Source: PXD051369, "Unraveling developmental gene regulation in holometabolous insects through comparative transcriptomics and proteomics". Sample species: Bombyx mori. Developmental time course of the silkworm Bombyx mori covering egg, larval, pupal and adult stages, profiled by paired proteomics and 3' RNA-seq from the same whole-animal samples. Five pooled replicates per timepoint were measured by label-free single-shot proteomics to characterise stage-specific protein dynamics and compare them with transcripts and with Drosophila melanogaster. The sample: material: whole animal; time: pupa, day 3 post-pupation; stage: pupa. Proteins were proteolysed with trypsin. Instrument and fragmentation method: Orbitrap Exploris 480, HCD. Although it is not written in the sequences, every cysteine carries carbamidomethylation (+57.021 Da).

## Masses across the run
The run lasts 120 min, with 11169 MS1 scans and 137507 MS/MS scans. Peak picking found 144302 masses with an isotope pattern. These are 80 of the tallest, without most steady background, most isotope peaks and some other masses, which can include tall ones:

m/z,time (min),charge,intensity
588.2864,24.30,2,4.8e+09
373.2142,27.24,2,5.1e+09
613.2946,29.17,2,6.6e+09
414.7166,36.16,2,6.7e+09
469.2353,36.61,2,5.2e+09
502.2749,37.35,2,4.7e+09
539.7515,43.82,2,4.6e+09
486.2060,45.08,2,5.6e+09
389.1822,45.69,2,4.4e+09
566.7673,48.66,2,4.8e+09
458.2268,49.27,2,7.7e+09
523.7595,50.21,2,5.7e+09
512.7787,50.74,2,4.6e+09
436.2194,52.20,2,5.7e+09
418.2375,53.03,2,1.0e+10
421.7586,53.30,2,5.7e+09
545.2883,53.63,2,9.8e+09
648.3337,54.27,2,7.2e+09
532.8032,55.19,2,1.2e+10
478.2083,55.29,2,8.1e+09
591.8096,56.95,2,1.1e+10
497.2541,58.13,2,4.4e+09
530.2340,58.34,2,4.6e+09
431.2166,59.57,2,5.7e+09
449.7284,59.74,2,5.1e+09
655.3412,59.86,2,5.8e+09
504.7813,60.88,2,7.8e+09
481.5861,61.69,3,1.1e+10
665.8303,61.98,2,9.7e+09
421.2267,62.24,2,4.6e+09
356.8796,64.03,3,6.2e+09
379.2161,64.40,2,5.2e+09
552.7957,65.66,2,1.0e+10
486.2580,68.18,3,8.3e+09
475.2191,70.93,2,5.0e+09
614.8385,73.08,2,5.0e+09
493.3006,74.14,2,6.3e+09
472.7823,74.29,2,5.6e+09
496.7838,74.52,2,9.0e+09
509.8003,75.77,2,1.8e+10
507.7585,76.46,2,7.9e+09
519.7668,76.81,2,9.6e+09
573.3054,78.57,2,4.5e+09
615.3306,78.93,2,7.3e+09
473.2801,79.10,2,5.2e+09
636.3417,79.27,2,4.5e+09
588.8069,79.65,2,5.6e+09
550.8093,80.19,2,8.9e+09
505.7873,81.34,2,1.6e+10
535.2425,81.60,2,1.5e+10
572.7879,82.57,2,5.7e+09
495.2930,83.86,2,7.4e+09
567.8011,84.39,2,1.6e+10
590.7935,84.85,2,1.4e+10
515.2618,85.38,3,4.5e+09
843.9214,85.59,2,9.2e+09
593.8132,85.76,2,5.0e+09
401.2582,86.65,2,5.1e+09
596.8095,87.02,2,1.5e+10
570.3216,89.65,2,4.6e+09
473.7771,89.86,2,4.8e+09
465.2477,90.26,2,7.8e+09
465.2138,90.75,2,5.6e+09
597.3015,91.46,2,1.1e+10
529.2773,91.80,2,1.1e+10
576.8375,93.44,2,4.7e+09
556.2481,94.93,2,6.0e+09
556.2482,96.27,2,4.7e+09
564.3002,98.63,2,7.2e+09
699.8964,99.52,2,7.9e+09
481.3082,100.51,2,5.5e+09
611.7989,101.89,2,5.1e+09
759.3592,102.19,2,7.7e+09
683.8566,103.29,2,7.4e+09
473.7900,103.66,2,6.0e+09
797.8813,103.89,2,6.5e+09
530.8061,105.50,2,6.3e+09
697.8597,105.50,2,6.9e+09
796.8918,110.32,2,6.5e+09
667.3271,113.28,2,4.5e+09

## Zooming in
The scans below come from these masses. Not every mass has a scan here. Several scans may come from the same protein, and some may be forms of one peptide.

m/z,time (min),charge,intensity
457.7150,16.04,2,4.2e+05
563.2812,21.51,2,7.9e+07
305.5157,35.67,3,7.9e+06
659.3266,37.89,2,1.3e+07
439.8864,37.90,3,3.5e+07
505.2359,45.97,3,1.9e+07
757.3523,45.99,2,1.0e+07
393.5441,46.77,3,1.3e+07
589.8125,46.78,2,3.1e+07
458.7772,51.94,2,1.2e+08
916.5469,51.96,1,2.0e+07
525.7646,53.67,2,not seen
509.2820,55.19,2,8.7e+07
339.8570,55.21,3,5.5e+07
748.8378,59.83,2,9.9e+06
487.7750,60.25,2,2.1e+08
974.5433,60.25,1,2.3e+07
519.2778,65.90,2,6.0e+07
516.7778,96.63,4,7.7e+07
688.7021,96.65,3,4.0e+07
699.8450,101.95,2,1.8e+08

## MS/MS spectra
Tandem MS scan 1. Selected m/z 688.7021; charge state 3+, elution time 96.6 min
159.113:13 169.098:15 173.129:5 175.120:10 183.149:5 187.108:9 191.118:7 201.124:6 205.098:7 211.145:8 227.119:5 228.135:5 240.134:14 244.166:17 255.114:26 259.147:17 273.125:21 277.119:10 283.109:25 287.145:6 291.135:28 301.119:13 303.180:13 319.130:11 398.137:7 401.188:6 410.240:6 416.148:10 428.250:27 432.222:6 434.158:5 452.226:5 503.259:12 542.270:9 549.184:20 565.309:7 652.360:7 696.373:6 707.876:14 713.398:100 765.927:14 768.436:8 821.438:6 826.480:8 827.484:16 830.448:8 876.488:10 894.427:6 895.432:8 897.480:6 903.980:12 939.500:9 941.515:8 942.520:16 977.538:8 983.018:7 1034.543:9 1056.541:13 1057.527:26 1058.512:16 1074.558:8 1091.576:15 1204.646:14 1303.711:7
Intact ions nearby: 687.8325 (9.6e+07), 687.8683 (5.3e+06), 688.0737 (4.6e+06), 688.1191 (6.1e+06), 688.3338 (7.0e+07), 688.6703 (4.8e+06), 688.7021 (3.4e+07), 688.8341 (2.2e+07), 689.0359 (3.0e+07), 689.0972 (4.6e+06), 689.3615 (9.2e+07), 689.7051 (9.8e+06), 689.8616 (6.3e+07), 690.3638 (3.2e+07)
Top candidate: VSAFEVQVGLHELLGHGSGK (high, 99%)
Source protein: Dipeptidyl peptidase 3 (101739960, A0A8R1WH64)
Matched peaks: a2+ 159.113 | b2-H2O+ 169.098 | b2+ 187.108 | b3-H2O+ 240.134 | y6+ 542.270 | y11-H2O++ 565.309 | y13++ 652.360 | b13-H2O++ 696.373 | y14-NH3++ 707.876 | y15++ 765.927 | y8+ 768.436 | y16-H2O++ 821.438 | y16++ 830.448 | y9+ 897.480 | y17++ 903.980 | y18++ 939.500 | y19++ 983.018 | y10+ 1034.543 | y12+ 1204.646 | y13+ 1303.711

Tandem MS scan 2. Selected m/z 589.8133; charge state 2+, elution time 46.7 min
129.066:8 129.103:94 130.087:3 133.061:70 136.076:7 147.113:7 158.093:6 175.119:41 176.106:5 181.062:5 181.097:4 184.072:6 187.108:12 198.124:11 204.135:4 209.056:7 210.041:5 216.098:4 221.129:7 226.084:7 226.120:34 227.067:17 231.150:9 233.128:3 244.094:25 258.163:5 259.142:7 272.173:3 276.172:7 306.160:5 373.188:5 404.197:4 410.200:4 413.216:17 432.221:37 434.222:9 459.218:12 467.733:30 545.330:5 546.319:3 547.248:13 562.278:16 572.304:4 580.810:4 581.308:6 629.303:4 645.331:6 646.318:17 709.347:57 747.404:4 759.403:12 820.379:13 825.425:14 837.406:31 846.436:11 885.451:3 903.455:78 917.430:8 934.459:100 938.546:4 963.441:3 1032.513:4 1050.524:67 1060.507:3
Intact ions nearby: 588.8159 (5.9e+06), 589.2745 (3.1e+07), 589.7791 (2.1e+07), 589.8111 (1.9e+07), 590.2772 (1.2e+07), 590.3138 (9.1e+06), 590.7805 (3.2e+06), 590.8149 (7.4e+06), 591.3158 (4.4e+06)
Top candidate: KFGSLVDGAER (high, 99%)
Source protein: Dipeptidyl peptidase 3 (101739960, A0A8R1WH64)
Matched peaks: y1-NH3+ 158.093 | y1+ 175.119 | internal DGA 244.094 | b2-H2O+ 258.163 | b2-NH3+ 259.142 | b2+ 276.172 | y4+ 432.221 | y5+ 547.248 | precursor-H2O++ 580.810 | y6+ 646.318 | b7+ 747.404 | y7+ 759.403 | y8+ 846.436 | y9-H2O+ 885.451 | y9+ 903.455 | y10-H2O+ 1032.513 | y10+ 1050.524

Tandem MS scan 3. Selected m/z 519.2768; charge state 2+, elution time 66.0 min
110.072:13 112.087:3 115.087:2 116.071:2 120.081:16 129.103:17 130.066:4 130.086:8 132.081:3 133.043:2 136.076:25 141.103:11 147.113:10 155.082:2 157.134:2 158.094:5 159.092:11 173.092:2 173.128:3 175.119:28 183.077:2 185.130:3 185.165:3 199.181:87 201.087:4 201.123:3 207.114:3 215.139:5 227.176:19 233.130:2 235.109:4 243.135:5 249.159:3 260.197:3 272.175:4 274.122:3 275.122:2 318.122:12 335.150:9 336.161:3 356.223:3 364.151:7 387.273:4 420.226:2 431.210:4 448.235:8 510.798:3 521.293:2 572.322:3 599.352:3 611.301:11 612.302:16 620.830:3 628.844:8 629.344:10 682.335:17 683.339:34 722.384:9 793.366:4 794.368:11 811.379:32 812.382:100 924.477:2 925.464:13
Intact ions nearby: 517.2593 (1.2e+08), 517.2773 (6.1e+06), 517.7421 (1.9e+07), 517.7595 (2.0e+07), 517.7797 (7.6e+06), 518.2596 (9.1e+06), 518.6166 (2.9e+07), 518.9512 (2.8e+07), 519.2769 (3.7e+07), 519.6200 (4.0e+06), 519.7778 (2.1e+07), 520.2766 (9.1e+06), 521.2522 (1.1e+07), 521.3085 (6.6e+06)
Top candidate: LIEAYICR (high, 99%)
Source protein: Dipeptidyl peptidase 3 (101739960, A0A8R1WH64)
Matched peaks: R-NH3 immonium 112.087 | C(cam) immonium 133.043 | Y immonium 136.076 | y1-NH3+ 158.094 | internal EA-CO 173.092 | y1+ 175.119 | internal EA-H2O 183.077 | a2+ 199.181 | internal EA 201.087 | internal AY-CO 207.114 | internal IE-CO 215.139 | b2+ 227.176 | internal AY 235.109 | internal IE 243.135 | internal IC 274.122 | y2-NH3+ 318.122 | y2+ 335.150 | b3+ 356.223 | internal EAY 364.151 | y3-NH3+ 431.210 | y3+ 448.235 | y4+ 611.301 | y5+ 682.335 | y6-H2O+ 793.366 | y6+ 811.379

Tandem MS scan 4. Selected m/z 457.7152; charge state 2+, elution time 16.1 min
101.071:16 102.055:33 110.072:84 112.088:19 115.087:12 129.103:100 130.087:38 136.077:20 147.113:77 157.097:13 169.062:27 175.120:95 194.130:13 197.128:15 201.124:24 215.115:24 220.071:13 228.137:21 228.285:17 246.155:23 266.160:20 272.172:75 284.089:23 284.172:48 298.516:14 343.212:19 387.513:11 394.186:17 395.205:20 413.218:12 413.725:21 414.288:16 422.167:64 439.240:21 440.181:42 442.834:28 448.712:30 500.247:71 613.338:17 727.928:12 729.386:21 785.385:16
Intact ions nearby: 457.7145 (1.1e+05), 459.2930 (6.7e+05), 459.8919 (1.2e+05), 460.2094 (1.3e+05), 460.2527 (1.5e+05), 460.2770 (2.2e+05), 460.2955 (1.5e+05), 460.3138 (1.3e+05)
Top candidate: EGDLSEHK (high, 98%)
Source protein: Dipeptidyl peptidase 3 (101739960, A0A8R1WH64)
Matched peaks: a1+ 102.055 | H immonium 110.072 | y1-H2O+ 129.103 | y1-NH3+ 130.087 | y1+ 147.113 | b2-H2O+ 169.062 | y2-H2O+ 266.160 | b3-H2O+ 284.089 | y2+ 284.172 | y3-H2O+ 395.205 | y3+ 413.218 | precursor-H2O++ 448.712 | y4+ 500.247 | y5+ 613.338 | y7+ 785.385

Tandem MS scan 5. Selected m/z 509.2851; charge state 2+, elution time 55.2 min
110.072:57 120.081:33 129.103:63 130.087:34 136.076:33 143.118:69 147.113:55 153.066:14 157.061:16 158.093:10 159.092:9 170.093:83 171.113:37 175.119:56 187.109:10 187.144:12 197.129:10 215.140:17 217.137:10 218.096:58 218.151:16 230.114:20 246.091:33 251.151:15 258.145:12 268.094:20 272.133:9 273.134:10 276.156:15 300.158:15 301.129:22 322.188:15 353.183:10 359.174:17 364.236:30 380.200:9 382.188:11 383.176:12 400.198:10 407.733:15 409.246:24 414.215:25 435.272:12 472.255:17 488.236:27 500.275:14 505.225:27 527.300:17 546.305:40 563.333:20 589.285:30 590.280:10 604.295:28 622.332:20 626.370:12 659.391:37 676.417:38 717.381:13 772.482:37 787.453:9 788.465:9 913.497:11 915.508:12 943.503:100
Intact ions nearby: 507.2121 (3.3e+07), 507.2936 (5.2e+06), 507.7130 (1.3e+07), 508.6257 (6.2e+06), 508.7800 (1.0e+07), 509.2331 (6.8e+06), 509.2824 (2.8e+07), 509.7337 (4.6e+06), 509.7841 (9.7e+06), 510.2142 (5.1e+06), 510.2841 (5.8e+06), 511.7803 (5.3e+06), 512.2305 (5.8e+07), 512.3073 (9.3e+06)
Top candidate: NMLLHYVK (fairly high, 90%)
Source protein: Dipeptidyl peptidase 3 (101739960, A0A8R1WH64)
Matched peaks: H immonium 110.072 | y1-H2O+ 129.103 | y1-NH3+ 130.087 | Y immonium 136.076 | y1+ 147.113 | a2+ 218.096 | b2+ 246.091 | b3+ 359.174 | internal LLH 364.236 | internal HYV 400.198 | y3+ 409.246 | internal LHY 414.215 | b4+ 472.255 | precursor-H2O++ 500.275 | internal LLHY 527.300 | y4+ 546.305 | y5+ 659.391 | y6+ 772.482

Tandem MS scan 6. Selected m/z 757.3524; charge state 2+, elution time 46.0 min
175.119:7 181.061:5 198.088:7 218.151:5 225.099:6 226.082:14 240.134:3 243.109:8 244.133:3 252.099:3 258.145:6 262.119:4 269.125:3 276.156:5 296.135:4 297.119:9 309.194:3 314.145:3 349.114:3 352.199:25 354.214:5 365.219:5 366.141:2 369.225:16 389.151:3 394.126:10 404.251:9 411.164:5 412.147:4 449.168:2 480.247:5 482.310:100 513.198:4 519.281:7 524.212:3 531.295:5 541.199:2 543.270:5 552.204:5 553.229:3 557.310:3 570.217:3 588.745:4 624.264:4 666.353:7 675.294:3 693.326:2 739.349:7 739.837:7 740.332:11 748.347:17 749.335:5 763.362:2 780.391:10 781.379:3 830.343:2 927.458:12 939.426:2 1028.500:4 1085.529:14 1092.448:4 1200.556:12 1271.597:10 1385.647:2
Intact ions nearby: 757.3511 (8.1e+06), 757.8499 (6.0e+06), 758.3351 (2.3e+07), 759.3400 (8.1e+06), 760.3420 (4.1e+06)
Top candidate: QNADGTFNFDKEK (high, 99%)
Source protein: Dipeptidyl peptidase 3 (101739960, A0A8R1WH64)
Matched peaks: b2-H2O+ 225.099 | b2-NH3+ 226.082 | b2+ 243.109 | y2-H2O+ 258.145 | y2+ 276.156 | b3-H2O+ 296.135 | b3-NH3+ 297.119 | b3+ 314.145 | y3+ 404.251 | b4-H2O+ 411.164 | b4-NH3+ 412.147 | y4+ 519.281 | internal FNFD 524.212 | y9++ 543.270 | b6-NH3+ 570.217 | y5+ 666.353 | b12-H2O++ 675.294 | y12++ 693.326 | precursor-H2O++ 748.347 | y6-NH3+ 763.362 | y6+ 780.391 | b8-H2O+ 830.343 | y7+ 927.458 | y8+ 1028.500 | y9+ 1085.529 | b10-H2O+ 1092.448 | y10+ 1200.556 | y11+ 1271.597 | y12+ 1385.647

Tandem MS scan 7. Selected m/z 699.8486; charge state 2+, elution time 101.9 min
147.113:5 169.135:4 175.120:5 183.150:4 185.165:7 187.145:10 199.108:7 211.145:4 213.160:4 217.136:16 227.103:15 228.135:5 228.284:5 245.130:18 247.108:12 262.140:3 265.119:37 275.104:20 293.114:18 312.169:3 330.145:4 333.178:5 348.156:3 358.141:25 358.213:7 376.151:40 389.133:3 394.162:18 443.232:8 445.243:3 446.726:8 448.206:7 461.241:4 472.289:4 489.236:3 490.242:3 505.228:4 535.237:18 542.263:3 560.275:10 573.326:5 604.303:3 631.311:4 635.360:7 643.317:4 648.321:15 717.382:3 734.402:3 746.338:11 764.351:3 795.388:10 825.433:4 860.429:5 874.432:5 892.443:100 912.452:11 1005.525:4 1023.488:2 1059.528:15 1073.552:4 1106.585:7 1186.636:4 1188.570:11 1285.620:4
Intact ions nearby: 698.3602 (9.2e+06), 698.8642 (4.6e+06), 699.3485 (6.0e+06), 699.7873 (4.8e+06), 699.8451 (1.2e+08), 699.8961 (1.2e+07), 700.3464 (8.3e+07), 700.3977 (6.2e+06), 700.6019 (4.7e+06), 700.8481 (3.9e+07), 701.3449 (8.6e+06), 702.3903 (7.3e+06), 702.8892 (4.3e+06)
Top candidate: EYTIPFLSDADK (fairly high, 90%)
Source protein: Dipeptidyl peptidase 3 (101739960, A0A8R1WH64)
Matched peaks: y1+ 147.113 | internal IP-CO 183.150 | internal IP 211.145 | internal PF-CO 217.136 | internal PF 245.130 | y2+ 262.140 | a2+ 265.119 | b2-H2O+ 275.104 | b2+ 293.114 | y3+ 333.178 | internal IPF 358.213 | b3-H2O+ 376.151 | internal SDAD 389.133 | b3+ 394.162 | internal PFLS 445.243 | y8++ 446.726 | y4+ 448.206 | b4-H2O+ 489.236 | y5+ 535.237 | internal PFLSD 560.275 | b5+ 604.303 | internal PFLSDA 631.311 | y6+ 648.321 | y7+ 795.388 | y8-H2O+ 874.432 | y8+ 892.443 | y9+ 1005.525 | y10+ 1106.585
Probable co-eluting peptide: LVLGGLEIVGDDAK, charge 2, m/z 699.89; its peaks: b2+ 213.160 | y5+ 505.228 | y7+ 717.382 | y11+ 1073.552 | y12+ 1186.636

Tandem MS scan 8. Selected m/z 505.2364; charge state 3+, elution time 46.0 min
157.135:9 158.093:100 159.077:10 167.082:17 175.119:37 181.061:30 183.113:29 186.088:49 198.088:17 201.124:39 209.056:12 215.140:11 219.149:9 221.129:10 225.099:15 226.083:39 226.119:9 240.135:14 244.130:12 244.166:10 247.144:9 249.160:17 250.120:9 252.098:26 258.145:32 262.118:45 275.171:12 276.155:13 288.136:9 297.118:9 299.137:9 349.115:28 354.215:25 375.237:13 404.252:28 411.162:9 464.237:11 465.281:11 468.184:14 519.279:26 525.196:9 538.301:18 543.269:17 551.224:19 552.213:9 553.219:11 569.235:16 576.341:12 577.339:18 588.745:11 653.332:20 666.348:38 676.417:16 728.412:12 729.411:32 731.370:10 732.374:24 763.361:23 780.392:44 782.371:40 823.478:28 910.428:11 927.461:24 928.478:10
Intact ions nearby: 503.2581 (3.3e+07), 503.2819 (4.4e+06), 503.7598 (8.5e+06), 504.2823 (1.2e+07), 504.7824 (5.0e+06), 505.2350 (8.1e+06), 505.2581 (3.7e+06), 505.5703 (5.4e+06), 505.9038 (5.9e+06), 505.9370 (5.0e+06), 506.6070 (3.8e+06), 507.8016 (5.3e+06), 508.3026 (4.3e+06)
The same neutral mass as scan 6, at another charge and at about the same time. The peaks in common include scan 6's y2+, y3+, y4+, y5+, y6+, y7+ and y9++.
Top candidate: QNADGTFNFDKEK (high, 99%)
Source protein: Dipeptidyl peptidase 3 (101739960, A0A8R1WH64)
Matched peaks: b2-H2O+ 225.099 | b2-NH3+ 226.083 | y2-H2O+ 258.145 | y2+ 276.155 | b3-NH3+ 297.118 | y3+ 404.252 | b4-H2O+ 411.162 | y7++ 464.237 | b5-H2O+ 468.184 | y4+ 519.279 | y9++ 543.269 | b6-H2O+ 569.235 | y5+ 666.348 | y6-NH3+ 763.361 | y6+ 780.392 | y7-NH3+ 910.428 | y7+ 927.461

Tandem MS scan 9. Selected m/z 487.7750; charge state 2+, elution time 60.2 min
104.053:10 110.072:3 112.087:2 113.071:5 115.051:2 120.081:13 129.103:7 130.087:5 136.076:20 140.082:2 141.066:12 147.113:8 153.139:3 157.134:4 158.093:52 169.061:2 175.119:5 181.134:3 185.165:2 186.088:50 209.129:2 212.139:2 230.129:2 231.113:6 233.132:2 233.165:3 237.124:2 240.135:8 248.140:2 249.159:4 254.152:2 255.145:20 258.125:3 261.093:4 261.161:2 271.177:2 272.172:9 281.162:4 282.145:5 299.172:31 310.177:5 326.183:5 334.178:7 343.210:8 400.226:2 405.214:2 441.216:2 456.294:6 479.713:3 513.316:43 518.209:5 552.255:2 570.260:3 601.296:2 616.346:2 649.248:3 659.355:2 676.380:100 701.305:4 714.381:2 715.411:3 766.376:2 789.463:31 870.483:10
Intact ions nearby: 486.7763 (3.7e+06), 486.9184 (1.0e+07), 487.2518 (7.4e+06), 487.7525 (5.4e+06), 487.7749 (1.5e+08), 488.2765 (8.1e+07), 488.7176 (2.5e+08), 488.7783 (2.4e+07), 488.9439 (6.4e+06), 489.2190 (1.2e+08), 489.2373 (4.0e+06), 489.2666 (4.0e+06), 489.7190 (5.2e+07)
Top candidate: NAIYGLAPR (high, 99%)
Source protein: Dipeptidyl peptidase 3 (101739960, A0A8R1WH64)
Matched peaks: R-NH3 immonium 112.087 | Y immonium 136.076 | a2+ 158.093 | b2-NH3+ 169.061 | y1+ 175.119 | b2+ 186.088 | y2-NH3+ 255.145 | a3+ 271.177 | y2+ 272.172 | b3-H2O+ 281.162 | b3-NH3+ 282.145 | b3+ 299.172 | y3-NH3+ 326.183 | internal IYG 334.178 | y3+ 343.210 | internal AIYG 405.214 | y4+ 456.294 | y5+ 513.316 | y6-NH3+ 659.355 | y6+ 676.380 | y7+ 789.463

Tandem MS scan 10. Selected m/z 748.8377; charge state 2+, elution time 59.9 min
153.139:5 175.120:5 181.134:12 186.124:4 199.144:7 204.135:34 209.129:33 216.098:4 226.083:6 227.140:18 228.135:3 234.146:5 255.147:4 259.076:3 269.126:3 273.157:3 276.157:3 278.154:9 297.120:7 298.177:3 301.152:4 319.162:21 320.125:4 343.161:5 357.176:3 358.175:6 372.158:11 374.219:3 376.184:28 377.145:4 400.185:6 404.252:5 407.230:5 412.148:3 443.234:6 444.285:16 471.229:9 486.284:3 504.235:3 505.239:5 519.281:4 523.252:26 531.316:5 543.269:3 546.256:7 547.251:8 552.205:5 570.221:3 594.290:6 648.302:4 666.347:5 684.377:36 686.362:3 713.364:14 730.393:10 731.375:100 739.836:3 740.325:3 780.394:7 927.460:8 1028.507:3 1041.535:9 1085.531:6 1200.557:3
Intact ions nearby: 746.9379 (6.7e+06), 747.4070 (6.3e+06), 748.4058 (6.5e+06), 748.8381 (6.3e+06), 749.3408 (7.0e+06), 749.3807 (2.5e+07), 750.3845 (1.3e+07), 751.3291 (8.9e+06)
Against scan 8, the neutral mass is about 17.03 Da lighter. Shared peaks include that scan's y2+, y3+, y4+, y5+, y6+, y7+ and y9++.
Top candidate: (-17.03)-QNADGTFNFDKEK (fairly high, 90%)
Source protein: Dipeptidyl peptidase 3 (101739960, A0A8R1WH64)
Matched peaks: b2+ 226.083 | a3+ 269.126 | y2+ 276.157 | b3+ 297.120 | y3+ 404.252 | b4+ 412.148 | y4+ 519.281 | y9++ 543.269 | b6-H2O+ 552.205 | b6+ 570.221 | y5+ 666.347 | precursor-H2O++ 739.836 | precursor-NH3++ 740.325 | y6+ 780.394 | y7+ 927.460 | y8+ 1028.507 | y9+ 1085.531 | y10+ 1200.557

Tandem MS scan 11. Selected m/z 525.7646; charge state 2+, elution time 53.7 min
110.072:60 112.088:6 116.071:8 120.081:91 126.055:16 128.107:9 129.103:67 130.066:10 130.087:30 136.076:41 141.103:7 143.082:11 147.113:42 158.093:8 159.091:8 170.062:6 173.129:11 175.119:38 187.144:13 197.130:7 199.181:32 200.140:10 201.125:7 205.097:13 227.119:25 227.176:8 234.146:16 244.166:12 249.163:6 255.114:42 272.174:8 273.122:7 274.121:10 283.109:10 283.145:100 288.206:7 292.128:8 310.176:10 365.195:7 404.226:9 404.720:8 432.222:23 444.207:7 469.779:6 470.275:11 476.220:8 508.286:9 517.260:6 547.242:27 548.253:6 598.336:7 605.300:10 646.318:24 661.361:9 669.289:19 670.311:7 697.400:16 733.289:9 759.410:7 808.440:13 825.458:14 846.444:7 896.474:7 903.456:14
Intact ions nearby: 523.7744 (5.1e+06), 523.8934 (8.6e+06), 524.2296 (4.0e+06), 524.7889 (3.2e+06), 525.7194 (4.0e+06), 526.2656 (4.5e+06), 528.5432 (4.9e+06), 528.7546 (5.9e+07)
Relative to scan 2, this peptide measures about 128.10 Da lighter. Recurring here: that scan's y1+, y4+, y5+, y6+, y7+, y8+ and y9+.
Top candidate: FGSLVDGAER (high, 99%)
Source protein: Dipeptidyl peptidase 3 (101739960, A0A8R1WH64)
Matched peaks: R-NH3 immonium 112.088 | F immonium 120.081 | y1-NH3+ 158.093 | y1+ 175.119 | b2+ 205.097 | b3-H2O+ 274.121 | b3+ 292.128 | y4+ 432.222 | precursor-NH3++ 517.260 | y5+ 547.242 | y6+ 646.318 | y7+ 759.410 | y8+ 846.444 | y9+ 903.456

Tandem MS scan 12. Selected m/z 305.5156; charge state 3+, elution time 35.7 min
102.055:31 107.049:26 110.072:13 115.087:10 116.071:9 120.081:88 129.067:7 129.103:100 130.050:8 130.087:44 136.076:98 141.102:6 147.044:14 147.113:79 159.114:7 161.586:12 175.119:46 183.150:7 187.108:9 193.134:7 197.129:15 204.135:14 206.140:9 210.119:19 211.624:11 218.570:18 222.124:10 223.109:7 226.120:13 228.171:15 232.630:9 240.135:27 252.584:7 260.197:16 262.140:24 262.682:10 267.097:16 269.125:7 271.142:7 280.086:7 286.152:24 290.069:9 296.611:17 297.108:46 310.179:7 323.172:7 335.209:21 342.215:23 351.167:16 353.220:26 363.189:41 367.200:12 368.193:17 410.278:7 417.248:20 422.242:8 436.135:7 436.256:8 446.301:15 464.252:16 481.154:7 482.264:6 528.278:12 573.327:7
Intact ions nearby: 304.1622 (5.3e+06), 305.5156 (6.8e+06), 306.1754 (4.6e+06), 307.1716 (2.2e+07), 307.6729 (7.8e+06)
Top candidate: VKNPLTDK (medium, 80%)
Source protein: Dipeptidyl peptidase 3 (101739960, A0A8R1WH64), if the peptide is right
Matched peaks: y1-H2O+ 129.103 | y1-NH3+ 130.087 | y1+ 147.113 | b4-NH3++ 211.624 | b2+ 228.171 | y2+ 262.140 | b3+ 342.215 | y3+ 363.189 | b4-NH3+ 422.242 | y5+ 573.327

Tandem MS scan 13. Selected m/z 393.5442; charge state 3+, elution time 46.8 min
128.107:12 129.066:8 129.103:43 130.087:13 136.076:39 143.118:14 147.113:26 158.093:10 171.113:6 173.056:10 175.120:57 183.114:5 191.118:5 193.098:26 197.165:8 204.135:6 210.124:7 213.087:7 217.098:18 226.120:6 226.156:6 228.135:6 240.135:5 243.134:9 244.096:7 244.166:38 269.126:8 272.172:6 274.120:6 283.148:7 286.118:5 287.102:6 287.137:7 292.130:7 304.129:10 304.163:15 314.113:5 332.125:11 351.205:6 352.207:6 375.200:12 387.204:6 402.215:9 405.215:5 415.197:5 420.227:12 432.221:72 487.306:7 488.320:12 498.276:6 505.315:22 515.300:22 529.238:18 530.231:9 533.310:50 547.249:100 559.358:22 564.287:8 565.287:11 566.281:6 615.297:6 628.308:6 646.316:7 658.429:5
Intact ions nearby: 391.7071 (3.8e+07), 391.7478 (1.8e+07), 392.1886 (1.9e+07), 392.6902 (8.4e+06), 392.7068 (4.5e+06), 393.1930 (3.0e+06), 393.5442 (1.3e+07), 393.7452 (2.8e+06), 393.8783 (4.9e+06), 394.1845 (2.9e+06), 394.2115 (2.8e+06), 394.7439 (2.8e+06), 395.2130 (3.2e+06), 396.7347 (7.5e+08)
Same neutral mass as scan 2, at another charge and at about the same time. The peaks in common include scan 2's y1+, y4+, y5+ and y6+.
Top candidate: KFGSLVDGAER (high, 99%)
Source protein: Dipeptidyl peptidase 3 (101739960, A0A8R1WH64)
Matched peaks: internal GA 129.066 | y1-NH3+ 158.093 | internal DG 173.056 | y1+ 175.120 | internal FGS-H2O 274.120 | y2-NH3+ 287.137 | internal FGS 292.130 | y2+ 304.163 | y3+ 375.200 | b4-H2O+ 402.215 | internal FGSL 405.215 | y4-NH3+ 415.197 | b4+ 420.227 | y4+ 432.221 | a5+ 505.315 | b5-H2O+ 515.300 | y5-H2O+ 529.238 | b5+ 533.310 | y5+ 547.249 | y6-H2O+ 628.308 | y6+ 646.316

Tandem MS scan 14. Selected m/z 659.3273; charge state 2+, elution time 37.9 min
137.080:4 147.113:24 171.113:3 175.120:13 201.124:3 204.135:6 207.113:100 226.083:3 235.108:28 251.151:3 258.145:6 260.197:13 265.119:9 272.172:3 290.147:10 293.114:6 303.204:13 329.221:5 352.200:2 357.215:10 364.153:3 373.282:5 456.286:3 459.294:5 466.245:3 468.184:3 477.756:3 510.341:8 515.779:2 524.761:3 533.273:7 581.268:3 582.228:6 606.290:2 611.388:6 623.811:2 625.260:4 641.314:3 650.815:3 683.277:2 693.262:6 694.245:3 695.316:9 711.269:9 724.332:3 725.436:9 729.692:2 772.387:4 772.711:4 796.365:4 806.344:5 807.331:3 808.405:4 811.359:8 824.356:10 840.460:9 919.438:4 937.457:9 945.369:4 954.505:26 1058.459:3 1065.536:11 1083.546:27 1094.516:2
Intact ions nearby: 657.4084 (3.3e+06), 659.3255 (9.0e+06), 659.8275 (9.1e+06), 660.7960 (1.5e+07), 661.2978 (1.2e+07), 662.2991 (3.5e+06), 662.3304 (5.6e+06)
Top candidate: AYENDNTHILK (high, 99%)
Source protein: Dipeptidyl peptidase 3 (101739960, A0A8R1WH64)
Matched peaks: y1+ 147.113 | a2+ 207.113 | b2+ 235.108 | internal HI 251.151 | y2+ 260.197 | internal YE-CO 265.119 | internal YE 293.114 | internal THI 352.200 | b3+ 364.153 | y3+ 373.282 | internal NTHI 466.245 | internal DNTH 468.184 | y8++ 477.756 | y4+ 510.341 | y9-H2O++ 533.273 | y5+ 611.388 | y10++ 623.811 | precursor-NH3++ 650.815 | y6+ 725.436 | y7+ 840.460 | b8+ 945.369 | y8+ 954.505 | b9+ 1058.459 | y9-H2O+ 1065.536 | y9+ 1083.546

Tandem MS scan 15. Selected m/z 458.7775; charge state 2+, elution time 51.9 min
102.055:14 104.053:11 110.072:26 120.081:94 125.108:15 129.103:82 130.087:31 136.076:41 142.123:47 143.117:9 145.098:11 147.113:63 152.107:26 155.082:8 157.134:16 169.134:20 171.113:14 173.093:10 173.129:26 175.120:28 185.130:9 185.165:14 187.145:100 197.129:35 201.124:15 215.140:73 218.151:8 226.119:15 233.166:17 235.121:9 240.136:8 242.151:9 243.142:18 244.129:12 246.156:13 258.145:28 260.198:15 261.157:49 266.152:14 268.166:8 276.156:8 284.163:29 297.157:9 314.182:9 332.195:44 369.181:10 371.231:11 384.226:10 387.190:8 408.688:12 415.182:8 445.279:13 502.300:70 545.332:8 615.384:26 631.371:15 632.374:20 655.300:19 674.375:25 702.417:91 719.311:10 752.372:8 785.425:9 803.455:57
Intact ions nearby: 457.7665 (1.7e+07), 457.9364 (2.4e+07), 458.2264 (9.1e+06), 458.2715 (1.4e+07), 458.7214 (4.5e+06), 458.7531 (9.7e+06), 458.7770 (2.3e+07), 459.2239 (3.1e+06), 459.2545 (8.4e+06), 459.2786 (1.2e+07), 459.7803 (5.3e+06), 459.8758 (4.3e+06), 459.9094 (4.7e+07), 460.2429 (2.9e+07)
Top candidate: LTSLGLANK (high, 99%)
Source protein: Dipeptidyl peptidase 3 (101739960, A0A8R1WH64)
Matched peaks: y1-H2O+ 129.103 | y1-NH3+ 130.087 | internal LG-CO 143.117 | y1+ 147.113 | internal LA-CO 157.134 | internal LG 171.113 | internal SL-CO 173.129 | internal LA 185.130 | a2+ 187.145 | b2-H2O+ 197.129 | internal SL 201.124 | b2+ 215.140 | internal SLG-H2O 240.136 | internal GLA 242.151 | y5-NH3++ 243.142 | y2-NH3+ 244.129 | internal SLG 258.145 | y2+ 261.157 | b3-H2O+ 284.163 | y3-H2O+ 314.182 | y3+ 332.195 | internal SLGL 371.231 | y4+ 445.279 | y5+ 502.300 | y6+ 615.384 | y7+ 702.417

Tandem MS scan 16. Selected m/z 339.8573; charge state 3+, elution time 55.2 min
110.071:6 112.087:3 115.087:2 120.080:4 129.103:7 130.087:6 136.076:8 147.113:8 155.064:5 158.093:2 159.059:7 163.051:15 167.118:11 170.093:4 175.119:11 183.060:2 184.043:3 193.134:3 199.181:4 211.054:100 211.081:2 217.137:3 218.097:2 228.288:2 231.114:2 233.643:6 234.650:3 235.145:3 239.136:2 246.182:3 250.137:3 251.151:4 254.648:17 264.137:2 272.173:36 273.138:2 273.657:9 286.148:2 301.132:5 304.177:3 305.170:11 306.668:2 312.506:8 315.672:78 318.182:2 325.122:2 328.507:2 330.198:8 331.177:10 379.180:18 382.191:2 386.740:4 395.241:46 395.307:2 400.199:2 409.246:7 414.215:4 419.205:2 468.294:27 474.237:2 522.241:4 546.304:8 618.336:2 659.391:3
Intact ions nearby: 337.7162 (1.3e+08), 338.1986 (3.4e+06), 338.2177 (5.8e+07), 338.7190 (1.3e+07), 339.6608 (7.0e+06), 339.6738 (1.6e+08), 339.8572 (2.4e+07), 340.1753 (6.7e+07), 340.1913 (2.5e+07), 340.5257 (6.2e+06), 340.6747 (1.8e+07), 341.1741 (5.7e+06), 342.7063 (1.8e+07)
The same neutral mass as scan 5, at another charge and at about the same time. The peaks in common include scan 5's y1+, y3+, y4+ and y5+.
Top candidate: NMLLHYVK (fairly high, 90%)
Source protein: Dipeptidyl peptidase 3 (101739960, A0A8R1WH64)
Matched peaks: H immonium 110.071 | y1-H2O+ 129.103 | y1-NH3+ 130.087 | Y immonium 136.076 | y1+ 147.113 | a2+ 218.097 | y2+ 246.182 | y4++ 273.657 | y5++ 330.198 | a3+ 331.177 | y6++ 386.740 | y3+ 409.246 | y4+ 546.304 | y5+ 659.391

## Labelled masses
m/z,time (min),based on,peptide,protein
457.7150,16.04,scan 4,EGDLSEHK,Dipeptidyl peptidase 3 (A0A8R1WH64)
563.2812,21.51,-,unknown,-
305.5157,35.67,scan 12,VKNPLTDK (uncertain),"Dipeptidyl peptidase 3 (A0A8R1WH64), if the peptide is right"
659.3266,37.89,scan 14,AYENDNTHILK,Dipeptidyl peptidase 3 (A0A8R1WH64)
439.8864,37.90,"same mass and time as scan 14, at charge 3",AYENDNTHILK,Dipeptidyl peptidase 3 (A0A8R1WH64)
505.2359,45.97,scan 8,QNADGTFNFDKEK,Dipeptidyl peptidase 3 (A0A8R1WH64)
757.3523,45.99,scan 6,QNADGTFNFDKEK,Dipeptidyl peptidase 3 (A0A8R1WH64)
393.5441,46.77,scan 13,KFGSLVDGAER,Dipeptidyl peptidase 3 (A0A8R1WH64)
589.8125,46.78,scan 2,KFGSLVDGAER,Dipeptidyl peptidase 3 (A0A8R1WH64)
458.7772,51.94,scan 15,LTSLGLANK,Dipeptidyl peptidase 3 (A0A8R1WH64)
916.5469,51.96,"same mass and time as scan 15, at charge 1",LTSLGLANK,Dipeptidyl peptidase 3 (A0A8R1WH64)
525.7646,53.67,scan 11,FGSLVDGAER,Dipeptidyl peptidase 3 (A0A8R1WH64)
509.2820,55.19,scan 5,NMLLHYVK,Dipeptidyl peptidase 3 (A0A8R1WH64)
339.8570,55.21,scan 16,NMLLHYVK,Dipeptidyl peptidase 3 (A0A8R1WH64)
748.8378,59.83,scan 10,(-17.03)-QNADGTFNFDKEK,Dipeptidyl peptidase 3 (A0A8R1WH64)
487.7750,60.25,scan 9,NAIYGLAPR,Dipeptidyl peptidase 3 (A0A8R1WH64)
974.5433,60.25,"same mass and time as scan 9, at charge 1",NAIYGLAPR,Dipeptidyl peptidase 3 (A0A8R1WH64)
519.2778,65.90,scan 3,LIEAYICR,Dipeptidyl peptidase 3 (A0A8R1WH64)
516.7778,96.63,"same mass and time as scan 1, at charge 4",VSAFEVQVGLHELLGHGSGK,Dipeptidyl peptidase 3 (A0A8R1WH64)
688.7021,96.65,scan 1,VSAFEVQVGLHELLGHGSGK,Dipeptidyl peptidase 3 (A0A8R1WH64)
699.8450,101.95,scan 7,EYTIPFLSDADK,Dipeptidyl peptidase 3 (A0A8R1WH64)

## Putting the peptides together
- Scans 1, 2, 3, 4, 5, 6, 7, 8, 9, 10, 11, 13, 14, 15 and 16: 11 peptides of Dipeptidyl peptidase 3 (101739960, A0A8R1WH64). These scans cover residues 178-188, 195-212, 238-245, 317-324, 328-335, 383-393, 460-471, 479-498 and 502-514 of its 766 residues. Scan 12 may belong here too.